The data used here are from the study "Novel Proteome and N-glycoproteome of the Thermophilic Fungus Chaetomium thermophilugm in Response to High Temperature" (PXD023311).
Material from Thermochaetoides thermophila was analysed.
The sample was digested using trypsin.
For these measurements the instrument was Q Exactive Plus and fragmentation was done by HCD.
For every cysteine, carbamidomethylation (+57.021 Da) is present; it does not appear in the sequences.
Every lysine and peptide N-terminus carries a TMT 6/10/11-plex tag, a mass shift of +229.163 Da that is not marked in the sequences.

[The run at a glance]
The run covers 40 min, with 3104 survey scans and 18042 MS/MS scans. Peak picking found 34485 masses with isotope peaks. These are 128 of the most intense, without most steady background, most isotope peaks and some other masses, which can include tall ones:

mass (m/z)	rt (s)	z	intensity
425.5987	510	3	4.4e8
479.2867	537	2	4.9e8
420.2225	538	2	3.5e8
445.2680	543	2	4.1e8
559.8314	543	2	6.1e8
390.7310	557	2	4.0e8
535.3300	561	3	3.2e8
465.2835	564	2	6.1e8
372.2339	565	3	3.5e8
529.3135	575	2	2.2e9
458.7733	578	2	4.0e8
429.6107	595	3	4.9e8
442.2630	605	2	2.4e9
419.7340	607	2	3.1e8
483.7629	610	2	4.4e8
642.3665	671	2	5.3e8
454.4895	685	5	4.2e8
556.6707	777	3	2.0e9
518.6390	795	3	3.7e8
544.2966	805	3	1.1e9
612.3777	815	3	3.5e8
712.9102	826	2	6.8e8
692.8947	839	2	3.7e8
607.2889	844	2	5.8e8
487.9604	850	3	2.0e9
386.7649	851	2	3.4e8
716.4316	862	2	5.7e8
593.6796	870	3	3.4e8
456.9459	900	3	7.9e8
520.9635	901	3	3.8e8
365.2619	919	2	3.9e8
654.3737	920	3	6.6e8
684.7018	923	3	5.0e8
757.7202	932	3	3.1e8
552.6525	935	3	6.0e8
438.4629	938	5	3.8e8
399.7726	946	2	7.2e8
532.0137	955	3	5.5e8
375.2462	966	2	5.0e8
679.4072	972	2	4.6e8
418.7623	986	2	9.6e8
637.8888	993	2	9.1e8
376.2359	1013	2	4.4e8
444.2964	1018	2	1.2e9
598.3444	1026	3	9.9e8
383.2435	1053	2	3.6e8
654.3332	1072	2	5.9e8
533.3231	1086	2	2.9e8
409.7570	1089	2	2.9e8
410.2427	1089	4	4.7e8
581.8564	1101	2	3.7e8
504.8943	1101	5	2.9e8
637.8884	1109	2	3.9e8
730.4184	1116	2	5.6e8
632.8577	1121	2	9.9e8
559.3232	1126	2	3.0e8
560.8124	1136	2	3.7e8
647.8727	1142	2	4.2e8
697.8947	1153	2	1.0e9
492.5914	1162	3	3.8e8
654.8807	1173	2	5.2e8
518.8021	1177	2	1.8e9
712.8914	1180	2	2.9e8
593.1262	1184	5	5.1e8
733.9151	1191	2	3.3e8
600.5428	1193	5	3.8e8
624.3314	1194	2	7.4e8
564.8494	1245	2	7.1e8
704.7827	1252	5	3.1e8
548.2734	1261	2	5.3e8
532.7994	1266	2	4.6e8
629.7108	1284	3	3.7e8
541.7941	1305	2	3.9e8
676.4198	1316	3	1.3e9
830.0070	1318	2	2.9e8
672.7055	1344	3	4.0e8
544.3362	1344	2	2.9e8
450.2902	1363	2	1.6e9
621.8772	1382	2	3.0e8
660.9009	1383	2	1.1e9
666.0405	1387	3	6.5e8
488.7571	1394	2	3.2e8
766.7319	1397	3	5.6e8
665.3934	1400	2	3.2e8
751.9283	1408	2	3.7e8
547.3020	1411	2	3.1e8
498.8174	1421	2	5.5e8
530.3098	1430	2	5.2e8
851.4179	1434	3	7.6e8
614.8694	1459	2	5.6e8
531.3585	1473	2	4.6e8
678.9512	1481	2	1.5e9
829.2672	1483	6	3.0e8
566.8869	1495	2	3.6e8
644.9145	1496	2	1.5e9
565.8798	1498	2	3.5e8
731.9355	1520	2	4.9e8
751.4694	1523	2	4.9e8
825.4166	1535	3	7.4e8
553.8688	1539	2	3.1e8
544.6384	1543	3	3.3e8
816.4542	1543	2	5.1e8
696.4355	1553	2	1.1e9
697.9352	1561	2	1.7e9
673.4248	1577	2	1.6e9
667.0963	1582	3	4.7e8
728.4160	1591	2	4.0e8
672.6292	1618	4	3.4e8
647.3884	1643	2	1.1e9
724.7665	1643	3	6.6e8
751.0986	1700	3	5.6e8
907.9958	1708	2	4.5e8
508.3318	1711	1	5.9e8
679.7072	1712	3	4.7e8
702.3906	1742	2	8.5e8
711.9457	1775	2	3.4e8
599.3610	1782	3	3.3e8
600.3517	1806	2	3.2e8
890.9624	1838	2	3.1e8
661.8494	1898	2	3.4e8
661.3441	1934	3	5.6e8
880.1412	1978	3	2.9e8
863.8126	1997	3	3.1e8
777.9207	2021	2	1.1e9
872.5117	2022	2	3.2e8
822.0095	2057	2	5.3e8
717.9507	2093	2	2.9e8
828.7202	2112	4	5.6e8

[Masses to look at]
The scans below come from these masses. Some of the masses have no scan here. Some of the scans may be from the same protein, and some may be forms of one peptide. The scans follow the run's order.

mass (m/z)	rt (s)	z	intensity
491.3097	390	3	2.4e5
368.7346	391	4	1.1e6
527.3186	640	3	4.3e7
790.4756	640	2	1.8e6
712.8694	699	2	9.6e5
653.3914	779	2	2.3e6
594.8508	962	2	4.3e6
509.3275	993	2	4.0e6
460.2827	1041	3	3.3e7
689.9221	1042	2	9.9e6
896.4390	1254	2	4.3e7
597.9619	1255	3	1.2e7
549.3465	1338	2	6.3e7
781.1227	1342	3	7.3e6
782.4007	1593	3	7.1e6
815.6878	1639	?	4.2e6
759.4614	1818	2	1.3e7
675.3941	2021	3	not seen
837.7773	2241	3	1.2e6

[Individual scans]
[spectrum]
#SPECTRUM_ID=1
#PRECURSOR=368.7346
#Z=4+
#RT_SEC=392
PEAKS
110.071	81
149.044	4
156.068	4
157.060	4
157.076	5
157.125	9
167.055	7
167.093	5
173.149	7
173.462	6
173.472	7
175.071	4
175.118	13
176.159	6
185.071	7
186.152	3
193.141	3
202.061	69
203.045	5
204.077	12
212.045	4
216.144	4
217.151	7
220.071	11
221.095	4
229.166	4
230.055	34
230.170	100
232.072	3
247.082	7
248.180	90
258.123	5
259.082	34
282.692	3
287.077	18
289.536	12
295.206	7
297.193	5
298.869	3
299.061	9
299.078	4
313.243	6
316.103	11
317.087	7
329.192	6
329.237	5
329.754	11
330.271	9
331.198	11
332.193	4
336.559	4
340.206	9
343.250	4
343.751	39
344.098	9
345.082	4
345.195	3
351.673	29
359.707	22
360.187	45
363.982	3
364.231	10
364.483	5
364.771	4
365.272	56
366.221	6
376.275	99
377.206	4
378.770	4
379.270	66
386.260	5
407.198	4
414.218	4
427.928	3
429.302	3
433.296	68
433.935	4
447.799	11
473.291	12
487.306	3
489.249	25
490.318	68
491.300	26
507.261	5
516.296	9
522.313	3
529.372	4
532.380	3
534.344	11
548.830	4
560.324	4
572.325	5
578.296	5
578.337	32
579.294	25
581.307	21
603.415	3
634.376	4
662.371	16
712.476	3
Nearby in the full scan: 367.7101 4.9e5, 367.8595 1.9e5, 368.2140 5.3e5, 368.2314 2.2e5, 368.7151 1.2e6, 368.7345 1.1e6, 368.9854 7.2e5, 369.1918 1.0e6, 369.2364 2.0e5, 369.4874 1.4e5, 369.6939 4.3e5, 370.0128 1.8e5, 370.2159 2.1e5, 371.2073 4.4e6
Candidates:
- VKAHSDK	85%
- something unlisted	15%
Protein: Citrate synthase (CTHT_0010810, G0S0Q0, Chaetomium thermophilum)
Ions assigned:
110.071 → imm H
230.170 → cleaved tag
298.869 → b(4)³⁺
329.237 → b(1)
343.751 → b(2)²⁺
364.231 → prec-H2O⁴⁺
364.483 → prec-H2O⁴⁺ M+1
366.221 → b(6)³⁺
376.275 → y(1)
379.270 → b(3)²⁺
447.799 → b(4)²⁺
473.291 → y(2)-H2O
491.300 → y(2)
548.830 → b(6)²⁺
560.324 → y(3)-H2O
578.337 → y(3)

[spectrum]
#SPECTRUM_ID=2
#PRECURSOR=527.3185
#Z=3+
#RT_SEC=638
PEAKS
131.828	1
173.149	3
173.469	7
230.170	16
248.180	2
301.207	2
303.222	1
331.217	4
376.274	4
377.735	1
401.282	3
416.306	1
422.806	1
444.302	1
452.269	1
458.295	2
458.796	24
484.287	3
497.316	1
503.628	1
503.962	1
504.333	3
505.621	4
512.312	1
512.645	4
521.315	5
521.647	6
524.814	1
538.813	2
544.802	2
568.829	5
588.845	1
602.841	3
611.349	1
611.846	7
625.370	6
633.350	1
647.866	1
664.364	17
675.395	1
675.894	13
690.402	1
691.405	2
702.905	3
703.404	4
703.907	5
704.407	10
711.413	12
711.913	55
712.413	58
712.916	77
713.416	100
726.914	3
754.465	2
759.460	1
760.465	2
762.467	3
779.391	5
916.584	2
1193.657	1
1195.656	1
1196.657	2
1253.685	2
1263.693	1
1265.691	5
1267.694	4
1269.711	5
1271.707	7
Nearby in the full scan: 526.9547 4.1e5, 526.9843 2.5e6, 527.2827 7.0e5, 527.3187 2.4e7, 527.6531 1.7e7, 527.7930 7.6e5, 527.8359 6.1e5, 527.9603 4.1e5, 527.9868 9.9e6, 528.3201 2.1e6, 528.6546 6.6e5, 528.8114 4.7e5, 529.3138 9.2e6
Candidates:
- TIKDCQK	99%
Protein: Citrate synthase (CTHT_0010810, G0S0Q0, Chaetomium thermophilum)
Ions assigned:
230.170 → cleaved tag
303.222 → a(1)
331.217 → b(1)
376.274 → y(1)
401.282 → b(3)²⁺
416.306 → a(2)
444.302 → b(2)
458.796 → b(4)²⁺
504.333 → y(2)
521.315 → prec-H2O³⁺
521.647 → prec-NH3³⁺
538.813 → b(5)²⁺
568.829 → y(5)²⁺
602.841 → b(6)²⁺
625.370 → y(6)²⁺
664.364 → y(3)
779.391 → y(4)
916.584 → b(4)

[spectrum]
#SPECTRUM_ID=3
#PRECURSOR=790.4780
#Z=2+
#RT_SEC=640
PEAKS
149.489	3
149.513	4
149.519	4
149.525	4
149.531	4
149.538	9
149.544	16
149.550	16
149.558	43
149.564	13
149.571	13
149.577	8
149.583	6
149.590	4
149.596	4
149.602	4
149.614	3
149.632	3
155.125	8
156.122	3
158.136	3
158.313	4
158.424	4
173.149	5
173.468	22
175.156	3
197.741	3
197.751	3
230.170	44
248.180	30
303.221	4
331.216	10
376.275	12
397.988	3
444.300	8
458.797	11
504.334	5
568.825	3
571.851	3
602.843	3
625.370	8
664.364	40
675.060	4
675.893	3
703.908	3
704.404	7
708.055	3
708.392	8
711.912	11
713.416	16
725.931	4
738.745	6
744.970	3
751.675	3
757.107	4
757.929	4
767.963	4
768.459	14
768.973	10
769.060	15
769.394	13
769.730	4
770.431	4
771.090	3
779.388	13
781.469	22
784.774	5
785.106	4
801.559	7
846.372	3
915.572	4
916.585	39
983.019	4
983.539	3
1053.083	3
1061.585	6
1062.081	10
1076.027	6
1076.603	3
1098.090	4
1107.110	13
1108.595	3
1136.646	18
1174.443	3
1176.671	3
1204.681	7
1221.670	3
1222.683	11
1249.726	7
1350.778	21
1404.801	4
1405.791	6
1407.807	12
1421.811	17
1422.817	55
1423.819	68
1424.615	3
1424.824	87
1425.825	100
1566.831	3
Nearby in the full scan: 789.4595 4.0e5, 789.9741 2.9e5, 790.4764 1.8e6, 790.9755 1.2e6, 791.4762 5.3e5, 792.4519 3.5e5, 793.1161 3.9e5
Same neutral mass as scan 2, in a different charge state and at about the same time. Shared peaks include scan 2's b(4)²⁺, b(6)²⁺, y(1), y(2), y(3), y(4), y(5)²⁺ and y(6)²⁺.
Candidates:
- TIKDCQK	99%
Protein: Citrate synthase (CTHT_0010810, G0S0Q0, Chaetomium thermophilum)
Ions assigned:
230.170 → cleaved tag
303.221 → a(1)
331.216 → b(1)
376.275 → y(1)
444.300 → b(2)
458.797 → b(4)²⁺
504.334 → y(2)
568.825 → y(5)²⁺
602.843 → b(6)²⁺
625.370 → y(6)²⁺
664.364 → y(3)
779.388 → y(4)
781.469 → prec-H2O²⁺
801.559 → b(3)
916.585 → b(4)
1076.603 → b(5)
1136.646 → y(5)
1204.681 → b(6)
1249.726 → y(6)

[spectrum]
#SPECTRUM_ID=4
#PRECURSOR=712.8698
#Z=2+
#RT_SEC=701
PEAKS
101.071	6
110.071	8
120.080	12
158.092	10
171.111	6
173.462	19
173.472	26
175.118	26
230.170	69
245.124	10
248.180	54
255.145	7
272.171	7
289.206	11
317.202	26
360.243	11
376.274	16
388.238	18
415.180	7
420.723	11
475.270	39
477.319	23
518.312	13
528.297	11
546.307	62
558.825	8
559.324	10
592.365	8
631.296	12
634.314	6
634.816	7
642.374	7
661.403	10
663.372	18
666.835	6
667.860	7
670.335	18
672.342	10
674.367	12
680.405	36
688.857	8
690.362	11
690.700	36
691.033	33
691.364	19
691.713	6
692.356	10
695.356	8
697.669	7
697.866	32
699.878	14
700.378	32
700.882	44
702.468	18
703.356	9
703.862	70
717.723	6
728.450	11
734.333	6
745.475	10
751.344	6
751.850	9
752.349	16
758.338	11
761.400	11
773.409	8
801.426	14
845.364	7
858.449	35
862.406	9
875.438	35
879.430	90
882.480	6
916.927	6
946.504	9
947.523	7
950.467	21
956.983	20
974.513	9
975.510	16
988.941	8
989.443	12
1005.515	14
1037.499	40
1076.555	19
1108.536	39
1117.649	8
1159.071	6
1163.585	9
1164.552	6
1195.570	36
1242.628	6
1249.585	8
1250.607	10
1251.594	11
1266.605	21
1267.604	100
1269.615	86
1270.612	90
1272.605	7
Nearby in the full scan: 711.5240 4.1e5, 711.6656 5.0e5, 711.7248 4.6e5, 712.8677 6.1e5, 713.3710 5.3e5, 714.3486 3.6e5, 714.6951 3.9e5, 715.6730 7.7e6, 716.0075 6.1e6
Candidates:
- SASAPASGFASSR	99%
Protein: Uncharacterized protein (CTHT_0073380, G0SHU3, Chaetomium thermophilum)
Ions assigned:
120.080 → imm F
158.092 → y(1)-NH3
175.118 → y(1)
230.170 → cleaved tag
245.124 → y(2)-NH3
289.206 → a(1)
317.202 → b(1)
360.243 → a(2)
388.238 → b(2)
475.270 → b(3)
518.312 → a(4)
528.297 → b(4)-H2O
546.307 → b(4)
703.862 → prec-H2O²⁺
801.426 → b(7)
858.449 → b(8)
862.406 → y(9)-NH3
879.430 → y(9)
950.467 → y(10)
1005.515 → b(9)
1037.499 → y(11)
1076.555 → b(10)
1108.536 → y(12)
1163.585 → b(11)
1250.607 → b(12)

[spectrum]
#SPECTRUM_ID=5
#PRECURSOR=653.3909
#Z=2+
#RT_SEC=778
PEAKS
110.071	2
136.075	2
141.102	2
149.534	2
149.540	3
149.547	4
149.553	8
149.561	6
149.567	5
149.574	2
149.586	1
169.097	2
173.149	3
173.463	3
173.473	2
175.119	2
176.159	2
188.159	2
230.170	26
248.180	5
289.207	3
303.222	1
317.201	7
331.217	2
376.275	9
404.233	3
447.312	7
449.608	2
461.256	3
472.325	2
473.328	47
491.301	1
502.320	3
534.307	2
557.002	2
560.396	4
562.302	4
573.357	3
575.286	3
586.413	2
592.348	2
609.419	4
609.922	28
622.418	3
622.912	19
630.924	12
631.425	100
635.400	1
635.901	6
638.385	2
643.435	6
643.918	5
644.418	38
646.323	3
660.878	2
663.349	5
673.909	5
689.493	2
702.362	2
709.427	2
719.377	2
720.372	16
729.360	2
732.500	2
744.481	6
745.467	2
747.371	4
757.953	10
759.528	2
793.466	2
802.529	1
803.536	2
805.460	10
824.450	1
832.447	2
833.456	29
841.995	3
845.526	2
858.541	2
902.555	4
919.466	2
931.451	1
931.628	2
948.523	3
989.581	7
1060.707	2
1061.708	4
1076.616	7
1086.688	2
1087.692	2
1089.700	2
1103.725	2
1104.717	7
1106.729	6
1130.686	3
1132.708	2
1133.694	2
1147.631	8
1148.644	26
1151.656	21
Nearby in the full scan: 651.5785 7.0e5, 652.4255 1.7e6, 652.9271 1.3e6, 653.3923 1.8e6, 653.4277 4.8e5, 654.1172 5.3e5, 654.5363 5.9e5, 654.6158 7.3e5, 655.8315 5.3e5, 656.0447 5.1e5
Candidates:
- SSGTTGLPK	99%
Protein: Acetoacetate-CoA ligase-like protein (CTHT_0026510, G0S6K2, Chaetomium thermophilum)
Ions assigned:
230.170 → cleaved tag
289.207 → a(1)
317.201 → b(1)
376.275 → y(1)
404.233 → b(2)
461.256 → b(3)
473.328 → y(2)
534.307 → a(4)
562.302 → b(4)
586.413 → y(3)
643.435 → y(4)
663.349 → b(5)
702.362 → b(6)-H2O
720.372 → b(6)
744.481 → y(5)
805.460 → a(7)
833.456 → b(7)
845.526 → y(6)
902.555 → y(7)
989.581 → y(8)

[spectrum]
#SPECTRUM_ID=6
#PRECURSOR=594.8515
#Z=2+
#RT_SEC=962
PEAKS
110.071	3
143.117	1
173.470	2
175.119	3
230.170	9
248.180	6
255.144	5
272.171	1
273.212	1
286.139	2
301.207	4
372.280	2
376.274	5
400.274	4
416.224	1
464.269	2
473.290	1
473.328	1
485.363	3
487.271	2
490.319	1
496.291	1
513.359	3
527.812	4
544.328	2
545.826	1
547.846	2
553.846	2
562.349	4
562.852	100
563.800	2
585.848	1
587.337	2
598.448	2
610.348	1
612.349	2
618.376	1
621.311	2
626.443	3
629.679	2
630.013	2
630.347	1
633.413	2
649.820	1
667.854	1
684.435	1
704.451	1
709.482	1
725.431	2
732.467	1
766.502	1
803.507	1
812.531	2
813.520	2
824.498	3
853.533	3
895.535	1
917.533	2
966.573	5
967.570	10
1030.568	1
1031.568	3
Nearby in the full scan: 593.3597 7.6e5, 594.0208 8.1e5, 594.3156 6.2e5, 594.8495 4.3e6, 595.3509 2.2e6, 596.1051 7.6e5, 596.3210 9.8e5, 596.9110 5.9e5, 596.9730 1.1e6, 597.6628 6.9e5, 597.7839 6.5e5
Candidates:
- AVILM[Oxidation]GSPR	90%
Protein: Putative cellulose binding protein (CTHT_0050130, G0SBF9, Chaetomium thermophilum)
Ions assigned:
175.119 → y(1)
230.170 → cleaved tag
255.144 → y(2)-NH3
272.171 → y(2)
273.212 → a(1)
301.207 → b(1)
372.280 → a(2)
400.274 → b(2)
416.224 → y(4)
485.363 → a(3)
513.359 → b(3)
562.852 → prec-CH4SO²⁺
585.848 → prec-H2O²⁺
598.448 → a(4)
612.349 → y(6)-CH4SO
626.443 → b(4)
709.482 → b(5)-CH4SO
725.431 → y(7)-CH4SO
766.502 → b(6)-CH4SO
824.498 → y(8)-CH4SO
853.533 → b(7)-CH4SO
917.533 → b(7)

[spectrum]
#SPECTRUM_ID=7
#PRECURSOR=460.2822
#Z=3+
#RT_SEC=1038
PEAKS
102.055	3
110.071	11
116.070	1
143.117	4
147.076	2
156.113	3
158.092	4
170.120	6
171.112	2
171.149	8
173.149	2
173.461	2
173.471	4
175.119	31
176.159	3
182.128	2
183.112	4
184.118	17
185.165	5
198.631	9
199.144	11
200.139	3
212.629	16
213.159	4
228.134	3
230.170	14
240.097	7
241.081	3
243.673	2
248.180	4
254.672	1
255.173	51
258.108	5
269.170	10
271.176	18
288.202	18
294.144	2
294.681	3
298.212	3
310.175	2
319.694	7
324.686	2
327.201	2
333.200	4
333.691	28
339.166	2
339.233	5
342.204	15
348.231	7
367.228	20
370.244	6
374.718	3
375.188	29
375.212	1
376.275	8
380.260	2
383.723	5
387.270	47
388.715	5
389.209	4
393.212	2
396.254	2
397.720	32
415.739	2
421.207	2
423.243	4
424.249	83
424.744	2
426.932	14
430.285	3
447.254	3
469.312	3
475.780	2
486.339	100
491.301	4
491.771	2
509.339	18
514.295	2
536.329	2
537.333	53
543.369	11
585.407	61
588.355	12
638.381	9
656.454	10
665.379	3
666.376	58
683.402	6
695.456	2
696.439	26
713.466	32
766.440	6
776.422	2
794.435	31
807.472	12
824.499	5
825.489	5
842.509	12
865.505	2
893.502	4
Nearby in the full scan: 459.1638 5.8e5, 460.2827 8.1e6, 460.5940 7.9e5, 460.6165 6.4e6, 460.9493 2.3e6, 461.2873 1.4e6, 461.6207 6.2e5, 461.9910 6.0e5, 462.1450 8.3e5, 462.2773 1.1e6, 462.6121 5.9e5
Candidates:
- HGLEQVVVIR	99%
Protein: Acetoacetate-CoA ligase-like protein (CTHT_0026510, G0S6K2, Chaetomium thermophilum)
Ions assigned:
102.055 → imm E
110.071 → imm H
143.117 → GL-CO internal
158.092 → y(1)-NH3
171.112 → GL internal
171.149 → VV-CO internal
175.119 → y(1)
184.118 → b(1)²⁺
185.165 → VI-CO internal
199.144 → VV internal
200.139 → QV-CO internal
212.629 → b(2)²⁺
213.159 → VI internal
228.134 → QV internal
230.170 → cleaved tag
240.097 → EQ-H2O internal
243.673 → y(4)²⁺
258.108 → EQ internal
269.170 → b(3)²⁺
271.176 → y(2)-NH3
288.202 → y(2)
298.212 → VVV internal
324.686 → b(4)-H2O²⁺
327.201 → QVV internal
333.691 → b(4)²⁺
339.233 → a(1)
367.228 → b(1)
370.244 → y(3)-NH3
387.270 → y(3)
388.715 → b(5)-H2O²⁺
389.209 → b(5)-NH3²⁺
396.254 → a(2)
397.720 → b(5)²⁺
424.249 → b(2)
447.254 → b(6)²⁺
469.312 → y(4)-NH3
486.339 → y(4)
509.339 → a(3)
537.333 → b(3)
585.407 → y(5)
638.381 → a(4)
666.376 → b(4)
696.439 → y(6)-NH3
713.466 → y(6)
766.440 → a(5)
776.422 → b(5)-H2O
794.435 → b(5)
824.499 → y(7)-H2O
825.489 → y(7)-NH3
842.509 → y(7)
865.505 → a(6)
893.502 → b(6)

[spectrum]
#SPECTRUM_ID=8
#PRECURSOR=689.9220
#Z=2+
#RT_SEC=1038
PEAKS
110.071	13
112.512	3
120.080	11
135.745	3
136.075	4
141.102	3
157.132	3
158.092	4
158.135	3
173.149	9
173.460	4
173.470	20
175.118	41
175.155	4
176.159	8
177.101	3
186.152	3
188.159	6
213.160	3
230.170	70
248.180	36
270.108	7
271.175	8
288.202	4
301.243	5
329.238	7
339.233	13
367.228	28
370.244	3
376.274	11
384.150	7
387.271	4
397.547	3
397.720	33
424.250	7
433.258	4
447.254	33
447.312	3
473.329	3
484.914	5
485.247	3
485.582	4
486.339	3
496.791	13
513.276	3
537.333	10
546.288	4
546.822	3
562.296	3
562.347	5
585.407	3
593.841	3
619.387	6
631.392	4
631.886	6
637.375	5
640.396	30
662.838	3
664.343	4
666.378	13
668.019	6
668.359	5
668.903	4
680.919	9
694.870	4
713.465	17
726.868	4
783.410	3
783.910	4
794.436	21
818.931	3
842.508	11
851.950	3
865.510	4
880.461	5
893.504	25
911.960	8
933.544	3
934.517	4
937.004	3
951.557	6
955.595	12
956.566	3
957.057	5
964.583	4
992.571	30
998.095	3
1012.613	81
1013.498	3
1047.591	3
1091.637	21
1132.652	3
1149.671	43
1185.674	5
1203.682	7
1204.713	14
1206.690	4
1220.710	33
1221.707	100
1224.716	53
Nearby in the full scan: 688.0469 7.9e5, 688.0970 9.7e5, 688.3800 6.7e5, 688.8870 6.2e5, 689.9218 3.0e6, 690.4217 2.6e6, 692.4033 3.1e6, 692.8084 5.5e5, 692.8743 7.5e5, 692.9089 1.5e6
Same neutral mass as scan 7, at another charge and at about the same time. Shared peaks include that scan's b(6)²⁺, y(1), y(2), y(3), y(4), y(5), y(6) and y(7).
Candidates:
- HGLEQVVVIR	99%
Protein: Acetoacetate-CoA ligase-like protein (CTHT_0026510, G0S6K2, Chaetomium thermophilum)
Ions assigned:
110.071 → imm H
158.092 → y(1)-NH3
175.118 → y(1)
213.160 → VI internal
230.170 → cleaved tag
271.175 → y(2)-NH3
288.202 → y(2)
339.233 → a(1)
367.228 → b(1)
370.244 → y(3)-NH3
387.271 → y(3)
397.720 → b(5)²⁺
424.250 → b(2)
447.254 → b(6)²⁺
486.339 → y(4)
496.791 → b(7)²⁺
537.333 → b(3)
585.407 → y(5)
666.378 → b(4)
680.919 → prec-H2O²⁺
713.465 → y(6)
794.436 → b(5)
842.508 → y(7)
865.510 → a(6)
893.504 → b(6)
955.595 → y(8)
992.571 → b(7)
1012.613 → y(9)
1091.637 → b(8)
1204.713 → b(9)

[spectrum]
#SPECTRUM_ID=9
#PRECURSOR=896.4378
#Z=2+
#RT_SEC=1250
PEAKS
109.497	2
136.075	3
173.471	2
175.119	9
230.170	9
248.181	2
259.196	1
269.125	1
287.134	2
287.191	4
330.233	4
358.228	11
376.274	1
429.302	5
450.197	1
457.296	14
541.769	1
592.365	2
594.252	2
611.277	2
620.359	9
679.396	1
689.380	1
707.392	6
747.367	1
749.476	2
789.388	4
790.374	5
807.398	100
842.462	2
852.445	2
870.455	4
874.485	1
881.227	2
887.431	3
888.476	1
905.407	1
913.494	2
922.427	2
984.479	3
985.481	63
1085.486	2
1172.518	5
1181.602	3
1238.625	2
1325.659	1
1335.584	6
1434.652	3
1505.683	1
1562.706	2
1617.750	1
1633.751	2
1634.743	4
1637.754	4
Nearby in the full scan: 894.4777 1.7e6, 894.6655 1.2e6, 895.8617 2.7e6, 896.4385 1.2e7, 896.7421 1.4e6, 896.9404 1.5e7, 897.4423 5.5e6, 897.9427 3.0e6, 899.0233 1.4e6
Candidates:
- GAVYSYDPVGSYER	99%
Protein: Putative proteasome protein (CTHT_0010260, G0S0J7, Chaetomium thermophilum)
Ions assigned:
136.075 → imm Y
175.119 → y(1)
230.170 → cleaved tag
259.196 → a(1)
287.134 → y(2)-NH3
287.191 → b(1)
330.233 → a(2)
358.228 → b(2)
429.302 → a(3)
450.197 → y(3)-NH3
457.296 → b(3)
592.365 → a(4)
594.252 → y(5)-NH3
611.277 → y(5)
620.359 → b(4)
679.396 → a(5)
689.380 → b(5)-H2O
707.392 → b(5)
789.388 → y(7)-H2O
790.374 → y(7)-NH3
807.398 → y(7)
842.462 → a(6)
852.445 → b(6)-H2O
870.455 → b(6)
887.431 → prec-H2O²⁺
905.407 → y(8)-NH3
922.427 → y(8)
985.481 → b(7)
1085.486 → y(9)
1172.518 → y(10)
1181.602 → b(9)
1238.625 → b(10)
1325.659 → b(11)
1335.584 → y(11)
1434.652 → y(12)
1505.683 → y(13)
1617.750 → b(13)

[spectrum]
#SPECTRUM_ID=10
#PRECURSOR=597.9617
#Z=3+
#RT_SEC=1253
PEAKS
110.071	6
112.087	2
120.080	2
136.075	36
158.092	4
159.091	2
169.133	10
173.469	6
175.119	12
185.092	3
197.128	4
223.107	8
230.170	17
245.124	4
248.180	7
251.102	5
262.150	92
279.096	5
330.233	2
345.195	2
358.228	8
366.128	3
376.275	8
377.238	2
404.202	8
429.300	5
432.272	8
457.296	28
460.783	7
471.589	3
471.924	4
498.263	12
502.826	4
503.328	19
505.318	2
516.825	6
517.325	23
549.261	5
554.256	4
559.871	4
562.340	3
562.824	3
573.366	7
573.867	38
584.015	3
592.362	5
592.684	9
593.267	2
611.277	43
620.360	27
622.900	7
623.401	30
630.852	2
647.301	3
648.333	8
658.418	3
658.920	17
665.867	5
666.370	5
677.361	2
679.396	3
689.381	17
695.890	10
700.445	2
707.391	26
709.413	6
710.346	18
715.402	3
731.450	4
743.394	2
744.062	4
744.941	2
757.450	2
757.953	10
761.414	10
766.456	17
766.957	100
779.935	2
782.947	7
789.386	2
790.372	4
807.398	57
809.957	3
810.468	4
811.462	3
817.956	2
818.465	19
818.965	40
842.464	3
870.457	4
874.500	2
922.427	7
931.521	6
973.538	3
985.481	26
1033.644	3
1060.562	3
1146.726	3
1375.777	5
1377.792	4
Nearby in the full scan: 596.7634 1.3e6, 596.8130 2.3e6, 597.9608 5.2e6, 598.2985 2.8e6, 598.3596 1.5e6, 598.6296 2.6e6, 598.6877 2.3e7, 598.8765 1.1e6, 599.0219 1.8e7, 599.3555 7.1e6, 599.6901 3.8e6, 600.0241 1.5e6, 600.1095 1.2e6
Same neutral mass as scan 9, in a different charge state and at about the same time. The peaks in common include that scan's b(4), b(5), b(6), b(7), y(1), y(5), y(7) and y(8).
Candidates:
- GAVYSYDPVGSYER	99%
Protein: Putative proteasome protein (CTHT_0010260, G0S0J7, Chaetomium thermophilum)
Ions assigned:
112.087 → imm R-NH3
136.075 → imm Y
158.092 → y(1)-NH3
175.119 → y(1)
230.170 → cleaved tag
330.233 → a(2)
358.228 → b(2)
366.128 → SYD internal
404.202 → y(7)²⁺
429.300 → a(3)
457.296 → b(3)
554.256 → y(4)
592.362 → a(4)
593.267 → y(5)-H2O
611.277 → y(5)
620.360 → b(4)
679.396 → a(5)
689.381 → b(5)-H2O
707.391 → b(5)
710.346 → y(6)
789.386 → y(7)-H2O
790.372 → y(7)-NH3
807.398 → y(7)
842.464 → a(6)
870.457 → b(6)
922.427 → y(8)
985.481 → b(7)
Further peaks fit a co-eluting peptide: FKEGIIVATDSR, charge 3, m/z 598.69; its peaks: y(2) 262.150, y(5) 549.261, y(6) 648.333, y(7) 761.414, y(8) 874.500, y(9) 931.521, b(5) 1033.644, y(10) 1060.562, b(6) 1146.726

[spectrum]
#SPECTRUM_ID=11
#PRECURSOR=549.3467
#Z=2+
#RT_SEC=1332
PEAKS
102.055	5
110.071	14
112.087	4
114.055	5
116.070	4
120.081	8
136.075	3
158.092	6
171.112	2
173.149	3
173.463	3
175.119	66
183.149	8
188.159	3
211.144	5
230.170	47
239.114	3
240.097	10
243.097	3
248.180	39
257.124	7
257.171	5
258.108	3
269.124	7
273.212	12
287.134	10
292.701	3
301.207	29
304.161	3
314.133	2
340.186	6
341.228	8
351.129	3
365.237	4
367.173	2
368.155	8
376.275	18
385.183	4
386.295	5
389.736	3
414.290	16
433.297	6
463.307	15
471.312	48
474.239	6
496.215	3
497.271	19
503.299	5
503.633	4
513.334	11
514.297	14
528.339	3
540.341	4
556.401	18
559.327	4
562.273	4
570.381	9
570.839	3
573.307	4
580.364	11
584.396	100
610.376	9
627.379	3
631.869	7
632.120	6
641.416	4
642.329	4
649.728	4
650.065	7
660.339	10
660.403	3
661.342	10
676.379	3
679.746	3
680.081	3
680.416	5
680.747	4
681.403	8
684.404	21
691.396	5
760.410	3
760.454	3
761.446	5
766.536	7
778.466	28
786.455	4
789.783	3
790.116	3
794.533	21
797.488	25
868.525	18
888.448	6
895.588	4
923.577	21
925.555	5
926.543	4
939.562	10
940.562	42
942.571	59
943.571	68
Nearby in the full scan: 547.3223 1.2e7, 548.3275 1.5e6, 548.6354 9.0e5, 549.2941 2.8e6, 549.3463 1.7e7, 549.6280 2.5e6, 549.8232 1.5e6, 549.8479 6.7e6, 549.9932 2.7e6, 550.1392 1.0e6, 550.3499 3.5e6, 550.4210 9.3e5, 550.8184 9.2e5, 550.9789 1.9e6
Candidates:
- ALGLPIER	99%
Protein: Citrate synthase (CTHT_0010810, G0S0Q0, Chaetomium thermophilum)
Ions assigned:
102.055 → imm E
112.087 → imm R-NH3
158.092 → y(1)-NH3
175.119 → y(1)
230.170 → cleaved tag
273.212 → a(1)
287.134 → y(2)-NH3
301.207 → b(1)
304.161 → y(2)
340.186 → PIE internal
386.295 → a(2)
414.290 → b(2)
471.312 → b(3)
497.271 → y(4)-NH3
514.297 → y(4)
540.341 → prec-H2O²⁺
556.401 → a(4)
584.396 → b(4)
627.379 → y(5)
684.404 → y(6)
766.536 → a(6)
794.533 → b(6)
797.488 → y(7)
923.577 → b(7)

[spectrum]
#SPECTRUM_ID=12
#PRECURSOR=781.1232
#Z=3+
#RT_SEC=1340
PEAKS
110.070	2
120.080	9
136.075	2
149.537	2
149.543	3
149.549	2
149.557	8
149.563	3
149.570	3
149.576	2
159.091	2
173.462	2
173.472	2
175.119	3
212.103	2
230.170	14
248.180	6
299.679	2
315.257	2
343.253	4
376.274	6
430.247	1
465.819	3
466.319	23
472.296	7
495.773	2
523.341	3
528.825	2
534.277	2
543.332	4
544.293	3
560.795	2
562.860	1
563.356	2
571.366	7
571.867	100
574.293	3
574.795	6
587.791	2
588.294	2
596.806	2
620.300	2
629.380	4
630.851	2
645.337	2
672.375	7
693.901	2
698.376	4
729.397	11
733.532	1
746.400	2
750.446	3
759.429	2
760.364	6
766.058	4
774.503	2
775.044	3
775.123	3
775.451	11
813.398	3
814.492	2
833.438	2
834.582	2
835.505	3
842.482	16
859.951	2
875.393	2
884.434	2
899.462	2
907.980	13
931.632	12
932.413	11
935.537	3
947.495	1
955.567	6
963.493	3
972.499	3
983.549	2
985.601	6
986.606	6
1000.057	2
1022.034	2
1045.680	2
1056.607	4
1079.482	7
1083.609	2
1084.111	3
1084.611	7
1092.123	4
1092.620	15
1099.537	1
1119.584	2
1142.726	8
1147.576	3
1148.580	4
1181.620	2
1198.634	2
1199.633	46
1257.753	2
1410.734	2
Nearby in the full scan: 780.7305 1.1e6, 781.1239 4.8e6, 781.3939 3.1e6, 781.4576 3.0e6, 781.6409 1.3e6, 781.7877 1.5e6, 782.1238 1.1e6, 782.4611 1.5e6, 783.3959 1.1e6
Candidates:
- LEAEGILEDPNPTKK	99%
Protein: DNA replication ATP-dependent helicase/nuclease DNA2 (CTHT_0042860, G0SAN0, Chaetomium thermophilum)
Ions assigned:
212.103 → PN internal
230.170 → cleaved tag
315.257 → a(1)
343.253 → b(1)
376.274 → y(1)
466.319 → y(4)²⁺
472.296 → b(2)
523.341 → y(5)²⁺
543.332 → b(3)
562.860 → y(6)-H2O²⁺
563.356 → y(6)-NH3²⁺
571.867 → y(6)²⁺
629.380 → y(7)²⁺
672.375 → b(4)
693.901 → y(8)²⁺
729.397 → b(5)
733.532 → y(2)
750.446 → y(9)²⁺
775.123 → prec-H2O³⁺
775.451 → prec-NH3³⁺
834.582 → y(3)
842.482 → b(6)
931.632 → y(4)
935.537 → y(13)²⁺
955.567 → b(7)
983.549 → b(14)²⁺
1000.057 → y(14)²⁺
1045.680 → y(5)
1056.607 → a(8)
1084.611 → b(8)
1142.726 → y(6)
1181.620 → b(9)-H2O
1199.633 → b(9)
1257.753 → y(7)
1410.734 → b(11)

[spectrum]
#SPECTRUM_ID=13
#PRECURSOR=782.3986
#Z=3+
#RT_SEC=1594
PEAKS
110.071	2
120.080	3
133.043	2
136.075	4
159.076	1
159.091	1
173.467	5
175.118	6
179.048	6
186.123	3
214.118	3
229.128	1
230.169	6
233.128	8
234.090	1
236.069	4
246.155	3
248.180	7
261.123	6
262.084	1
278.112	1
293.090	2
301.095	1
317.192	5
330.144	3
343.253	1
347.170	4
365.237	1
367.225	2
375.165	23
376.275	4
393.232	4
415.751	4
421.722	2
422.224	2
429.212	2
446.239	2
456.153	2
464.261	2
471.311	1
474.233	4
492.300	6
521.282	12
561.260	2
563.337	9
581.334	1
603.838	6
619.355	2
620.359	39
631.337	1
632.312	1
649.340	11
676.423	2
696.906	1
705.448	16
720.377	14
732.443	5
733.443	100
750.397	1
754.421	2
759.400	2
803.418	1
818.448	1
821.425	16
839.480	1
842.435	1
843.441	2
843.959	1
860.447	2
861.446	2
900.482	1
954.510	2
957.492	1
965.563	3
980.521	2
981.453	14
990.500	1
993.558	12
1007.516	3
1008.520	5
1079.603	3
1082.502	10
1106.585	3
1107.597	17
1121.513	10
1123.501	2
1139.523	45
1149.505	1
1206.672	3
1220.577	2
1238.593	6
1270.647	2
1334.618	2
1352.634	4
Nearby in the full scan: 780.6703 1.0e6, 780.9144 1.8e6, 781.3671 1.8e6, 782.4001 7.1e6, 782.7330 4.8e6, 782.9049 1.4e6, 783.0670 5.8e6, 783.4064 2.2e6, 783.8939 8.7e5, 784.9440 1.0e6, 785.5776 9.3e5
Candidates:
- YVAGLPYNVGTCTAQGFAAR	99%
Protein: Putative cellulose binding protein (CTHT_0050130, G0SBF9, Chaetomium thermophilum)
Ions assigned:
120.080 → imm F
133.043 → imm C(cam)
136.075 → imm Y
159.076 → GT internal
175.118 → y(1)
186.123 → NV-CO internal
214.118 → NV internal
229.128 → y(2)-NH3
230.169 → cleaved tag
233.128 → PY-CO internal
234.090 → TC-CO internal
246.155 → y(2)
261.123 → PY internal
262.084 → TC internal
278.112 → YN internal
317.192 → y(3)
347.170 → GFAA internal
365.237 → a(1)
375.165 → PYN internal
393.232 → b(1)
464.261 → y(4)
474.233 → PYNV internal
492.300 → b(2)
521.282 → y(5)
561.260 → y(11)-H2O²⁺
563.337 → b(3)
620.359 → b(4)
632.312 → y(6)-NH3
649.340 → y(6)
705.448 → a(5)
720.377 → y(7)
733.443 → b(5)
803.418 → y(8)-H2O
821.425 → y(8)
965.563 → a(7)
981.453 → y(9)
993.558 → b(7)
1079.603 → a(8)
1082.502 → y(10)
1107.597 → b(8)
1121.513 → y(11)-H2O
1139.523 → y(11)
1206.672 → b(9)
1220.577 → y(12)-H2O
1238.593 → y(12)
1334.618 → y(13)-H2O
1352.634 → y(13)

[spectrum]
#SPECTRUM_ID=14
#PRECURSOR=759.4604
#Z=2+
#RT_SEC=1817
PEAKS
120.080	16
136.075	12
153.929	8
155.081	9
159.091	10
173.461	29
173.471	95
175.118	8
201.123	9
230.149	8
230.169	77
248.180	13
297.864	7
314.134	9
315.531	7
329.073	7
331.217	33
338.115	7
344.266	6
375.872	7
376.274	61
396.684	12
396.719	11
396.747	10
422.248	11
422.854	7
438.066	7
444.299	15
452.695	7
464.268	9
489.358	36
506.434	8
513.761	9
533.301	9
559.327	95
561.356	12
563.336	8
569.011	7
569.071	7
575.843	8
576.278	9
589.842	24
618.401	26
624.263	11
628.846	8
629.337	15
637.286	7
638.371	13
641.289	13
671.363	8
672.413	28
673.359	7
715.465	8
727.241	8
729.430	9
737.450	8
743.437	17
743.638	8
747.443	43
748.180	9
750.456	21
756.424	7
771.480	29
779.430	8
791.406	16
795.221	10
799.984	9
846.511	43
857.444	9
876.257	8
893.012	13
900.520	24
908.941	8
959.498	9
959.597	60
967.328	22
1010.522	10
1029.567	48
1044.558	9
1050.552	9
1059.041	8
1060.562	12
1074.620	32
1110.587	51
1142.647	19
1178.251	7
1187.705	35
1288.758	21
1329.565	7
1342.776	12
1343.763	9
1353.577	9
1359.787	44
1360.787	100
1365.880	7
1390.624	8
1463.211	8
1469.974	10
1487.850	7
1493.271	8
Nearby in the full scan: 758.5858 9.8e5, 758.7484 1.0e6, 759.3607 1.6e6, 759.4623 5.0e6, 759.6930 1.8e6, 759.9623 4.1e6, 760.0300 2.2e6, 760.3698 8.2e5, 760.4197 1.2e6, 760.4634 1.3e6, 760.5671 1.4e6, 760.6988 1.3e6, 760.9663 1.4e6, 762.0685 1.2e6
Candidates:
- TLDIVEELK	99%
Protein: Acetoacetate-CoA ligase-like protein (CTHT_0026510, G0S6K2, Chaetomium thermophilum)
Ions assigned:
230.169 → cleaved tag
331.217 → b(1)
376.274 → y(1)
444.299 → b(2)
489.358 → y(2)
559.327 → b(3)
618.401 → y(3)
672.413 → b(4)
729.430 → y(4)-H2O
747.443 → y(4)
750.456 → prec-H2O²⁺
771.480 → b(5)
846.511 → y(5)
900.520 → b(6)
959.597 → y(6)
1029.567 → b(7)
1074.620 → y(7)
1142.647 → b(8)
1187.705 → y(8)

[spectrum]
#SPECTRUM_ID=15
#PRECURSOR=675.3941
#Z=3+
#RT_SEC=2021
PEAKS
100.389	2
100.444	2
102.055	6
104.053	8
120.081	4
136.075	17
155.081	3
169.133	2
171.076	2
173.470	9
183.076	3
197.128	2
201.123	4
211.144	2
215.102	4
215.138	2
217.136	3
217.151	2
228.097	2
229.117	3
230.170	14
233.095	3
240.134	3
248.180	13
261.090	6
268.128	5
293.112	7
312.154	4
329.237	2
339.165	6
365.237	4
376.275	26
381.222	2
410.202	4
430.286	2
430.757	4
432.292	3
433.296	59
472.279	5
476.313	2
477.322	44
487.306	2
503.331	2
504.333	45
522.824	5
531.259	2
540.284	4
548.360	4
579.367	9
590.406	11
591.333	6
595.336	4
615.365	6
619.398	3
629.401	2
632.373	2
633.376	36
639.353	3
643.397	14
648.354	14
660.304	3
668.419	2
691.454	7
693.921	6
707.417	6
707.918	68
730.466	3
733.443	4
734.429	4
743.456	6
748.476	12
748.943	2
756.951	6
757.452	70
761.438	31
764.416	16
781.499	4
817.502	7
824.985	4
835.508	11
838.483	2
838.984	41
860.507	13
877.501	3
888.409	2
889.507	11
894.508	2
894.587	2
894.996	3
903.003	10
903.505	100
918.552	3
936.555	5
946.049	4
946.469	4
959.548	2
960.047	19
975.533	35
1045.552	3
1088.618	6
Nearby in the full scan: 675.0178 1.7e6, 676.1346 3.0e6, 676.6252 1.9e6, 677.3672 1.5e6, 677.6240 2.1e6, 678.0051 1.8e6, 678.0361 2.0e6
Candidates:
- VFDGLVDLTSGTITK	99%
Protein: Amine oxidase (CTHT_0044710, G0S964, Chaetomium thermophilum)
Ions assigned:
120.081 → imm F
230.170 → cleaved tag
329.237 → b(1)
376.275 → y(1)
477.322 → y(2)
590.406 → y(3)
591.333 → b(3)
632.373 → y(10)²⁺
648.354 → b(4)
691.454 → y(4)
730.466 → y(5)-H2O
733.443 → a(5)
748.476 → y(5)
761.438 → b(5)
817.502 → y(6)-H2O
835.508 → y(6)
860.507 → b(6)
918.552 → y(7)-H2O
936.555 → y(7)
975.533 → b(7)
1088.618 → b(8)

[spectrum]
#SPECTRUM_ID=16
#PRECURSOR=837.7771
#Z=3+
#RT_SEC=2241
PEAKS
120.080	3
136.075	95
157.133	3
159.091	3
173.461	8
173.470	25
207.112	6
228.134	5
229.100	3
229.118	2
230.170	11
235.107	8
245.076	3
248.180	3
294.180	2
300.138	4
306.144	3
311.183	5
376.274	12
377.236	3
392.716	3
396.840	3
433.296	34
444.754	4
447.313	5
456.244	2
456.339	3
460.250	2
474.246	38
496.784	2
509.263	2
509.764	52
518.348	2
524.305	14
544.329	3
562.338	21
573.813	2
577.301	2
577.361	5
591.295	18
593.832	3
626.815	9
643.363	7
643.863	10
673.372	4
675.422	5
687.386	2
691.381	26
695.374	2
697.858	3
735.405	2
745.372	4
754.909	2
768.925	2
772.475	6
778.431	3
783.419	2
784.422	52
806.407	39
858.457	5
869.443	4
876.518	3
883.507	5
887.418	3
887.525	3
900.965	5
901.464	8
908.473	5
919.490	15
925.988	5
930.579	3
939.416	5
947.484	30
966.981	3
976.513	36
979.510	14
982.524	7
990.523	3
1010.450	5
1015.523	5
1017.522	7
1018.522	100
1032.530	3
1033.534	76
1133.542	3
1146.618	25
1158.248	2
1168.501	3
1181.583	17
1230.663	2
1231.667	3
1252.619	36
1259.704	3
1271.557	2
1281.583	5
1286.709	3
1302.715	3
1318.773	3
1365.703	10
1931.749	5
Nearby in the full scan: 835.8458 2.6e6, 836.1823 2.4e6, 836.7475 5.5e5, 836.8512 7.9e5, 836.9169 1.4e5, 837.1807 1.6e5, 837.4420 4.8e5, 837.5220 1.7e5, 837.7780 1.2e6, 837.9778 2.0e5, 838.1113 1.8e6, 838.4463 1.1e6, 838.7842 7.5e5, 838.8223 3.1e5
Candidates:
- FFPYYAYAILGGLDEEGK	99%
Protein: Putative proteasome protein (CTHT_0010260, G0S0J7, Chaetomium thermophilum)
Ions assigned:
120.080 → imm F
136.075 → imm Y
207.112 → YA-CO internal
228.134 → LGG internal
229.118 → LD internal
230.170 → cleaved tag
235.107 → YA internal
245.076 → DE internal
306.144 → AYA internal
376.274 → y(1)
377.236 → b(1)
433.296 → y(2)
460.250 → y(6)²⁺
524.305 → b(2)
544.329 → y(3)-H2O
562.338 → y(3)
573.813 → y(9)²⁺
673.372 → y(4)-H2O
691.381 → y(4)
784.422 → b(4)
806.407 → y(5)
919.490 → y(6)
947.484 → b(5)
976.513 → y(7)
990.523 → a(6)
1015.523 → y(8)-H2O
1018.522 → b(6)
1033.534 → y(8)
1146.618 → y(9)
1181.583 → b(7)
1252.619 → b(8)
1259.704 → y(10)
1365.703 → b(9)

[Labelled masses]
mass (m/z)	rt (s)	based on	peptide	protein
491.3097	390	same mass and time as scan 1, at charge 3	VKAHSDK	Citrate synthase (G0S0Q0)
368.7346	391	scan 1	VKAHSDK	Citrate synthase (G0S0Q0)
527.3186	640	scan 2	TIKDCQK	Citrate synthase (G0S0Q0)
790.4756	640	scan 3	TIKDCQK	Citrate synthase (G0S0Q0)
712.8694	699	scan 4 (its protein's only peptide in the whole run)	SASAPASGFASSR	Uncharacterized protein (G0SHU3) (rests on one peptide)
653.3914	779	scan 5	SSGTTGLPK	Acetoacetate-CoA ligase-like protein (G0S6K2)
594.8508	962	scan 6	AVILM[Oxidation]GSPR	Putative cellulose binding protein (G0SBF9)
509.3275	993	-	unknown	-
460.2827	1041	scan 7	HGLEQVVVIR	Acetoacetate-CoA ligase-like protein (G0S6K2)
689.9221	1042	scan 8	HGLEQVVVIR	Acetoacetate-CoA ligase-like protein (G0S6K2)
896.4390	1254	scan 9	GAVYSYDPVGSYER	Putative proteasome protein (G0S0J7)
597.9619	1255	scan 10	GAVYSYDPVGSYER	Putative proteasome protein (G0S0J7)
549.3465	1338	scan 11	ALGLPIER	Citrate synthase (G0S0Q0)
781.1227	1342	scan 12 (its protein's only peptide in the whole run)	LEAEGILEDPNPTKK	DNA replication ATP-dependent helicase/nuclease DNA2 (G0SAN0) (rests on one peptide)
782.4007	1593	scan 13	YVAGLPYNVGTCTAQGFAAR	Putative cellulose binding protein (G0SBF9)
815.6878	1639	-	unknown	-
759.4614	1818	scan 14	TLDIVEELK	Acetoacetate-CoA ligase-like protein (G0S6K2)
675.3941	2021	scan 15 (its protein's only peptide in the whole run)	VFDGLVDLTSGTITK	Amine oxidase (G0S964) (rests on one peptide)
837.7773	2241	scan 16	FFPYYAYAILGGLDEEGK	Putative proteasome protein (G0S0J7)

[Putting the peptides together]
- Scans 1, 2, 3 and 11: 3 peptides of Citrate synthase (CTHT_0010810, G0S0Q0, Chaetomium thermophilum). These scans cover residues 55-61, 100-106 and 450-457 of its 473 residues.
- Scans 5, 7, 8 and 14: 3 peptides of Acetoacetate-CoA ligase-like protein (CTHT_0026510, G0S6K2, Chaetomium thermophilum). These scans cover residues 215-223, 225-234 and 285-293 of its 688 residues.
- Scans 6 and 13: 2 peptides of Putative cellulose binding protein (CTHT_0050130, G0SBF9, Chaetomium thermophilum). These scans cover residues 163-191 of its 310 residues.
- Scans 9, 10 and 16: 2 peptides of Putative proteasome protein (CTHT_0010260, G0S0J7, Chaetomium thermophilum). These scans cover residues 142-173 of its 265 residues.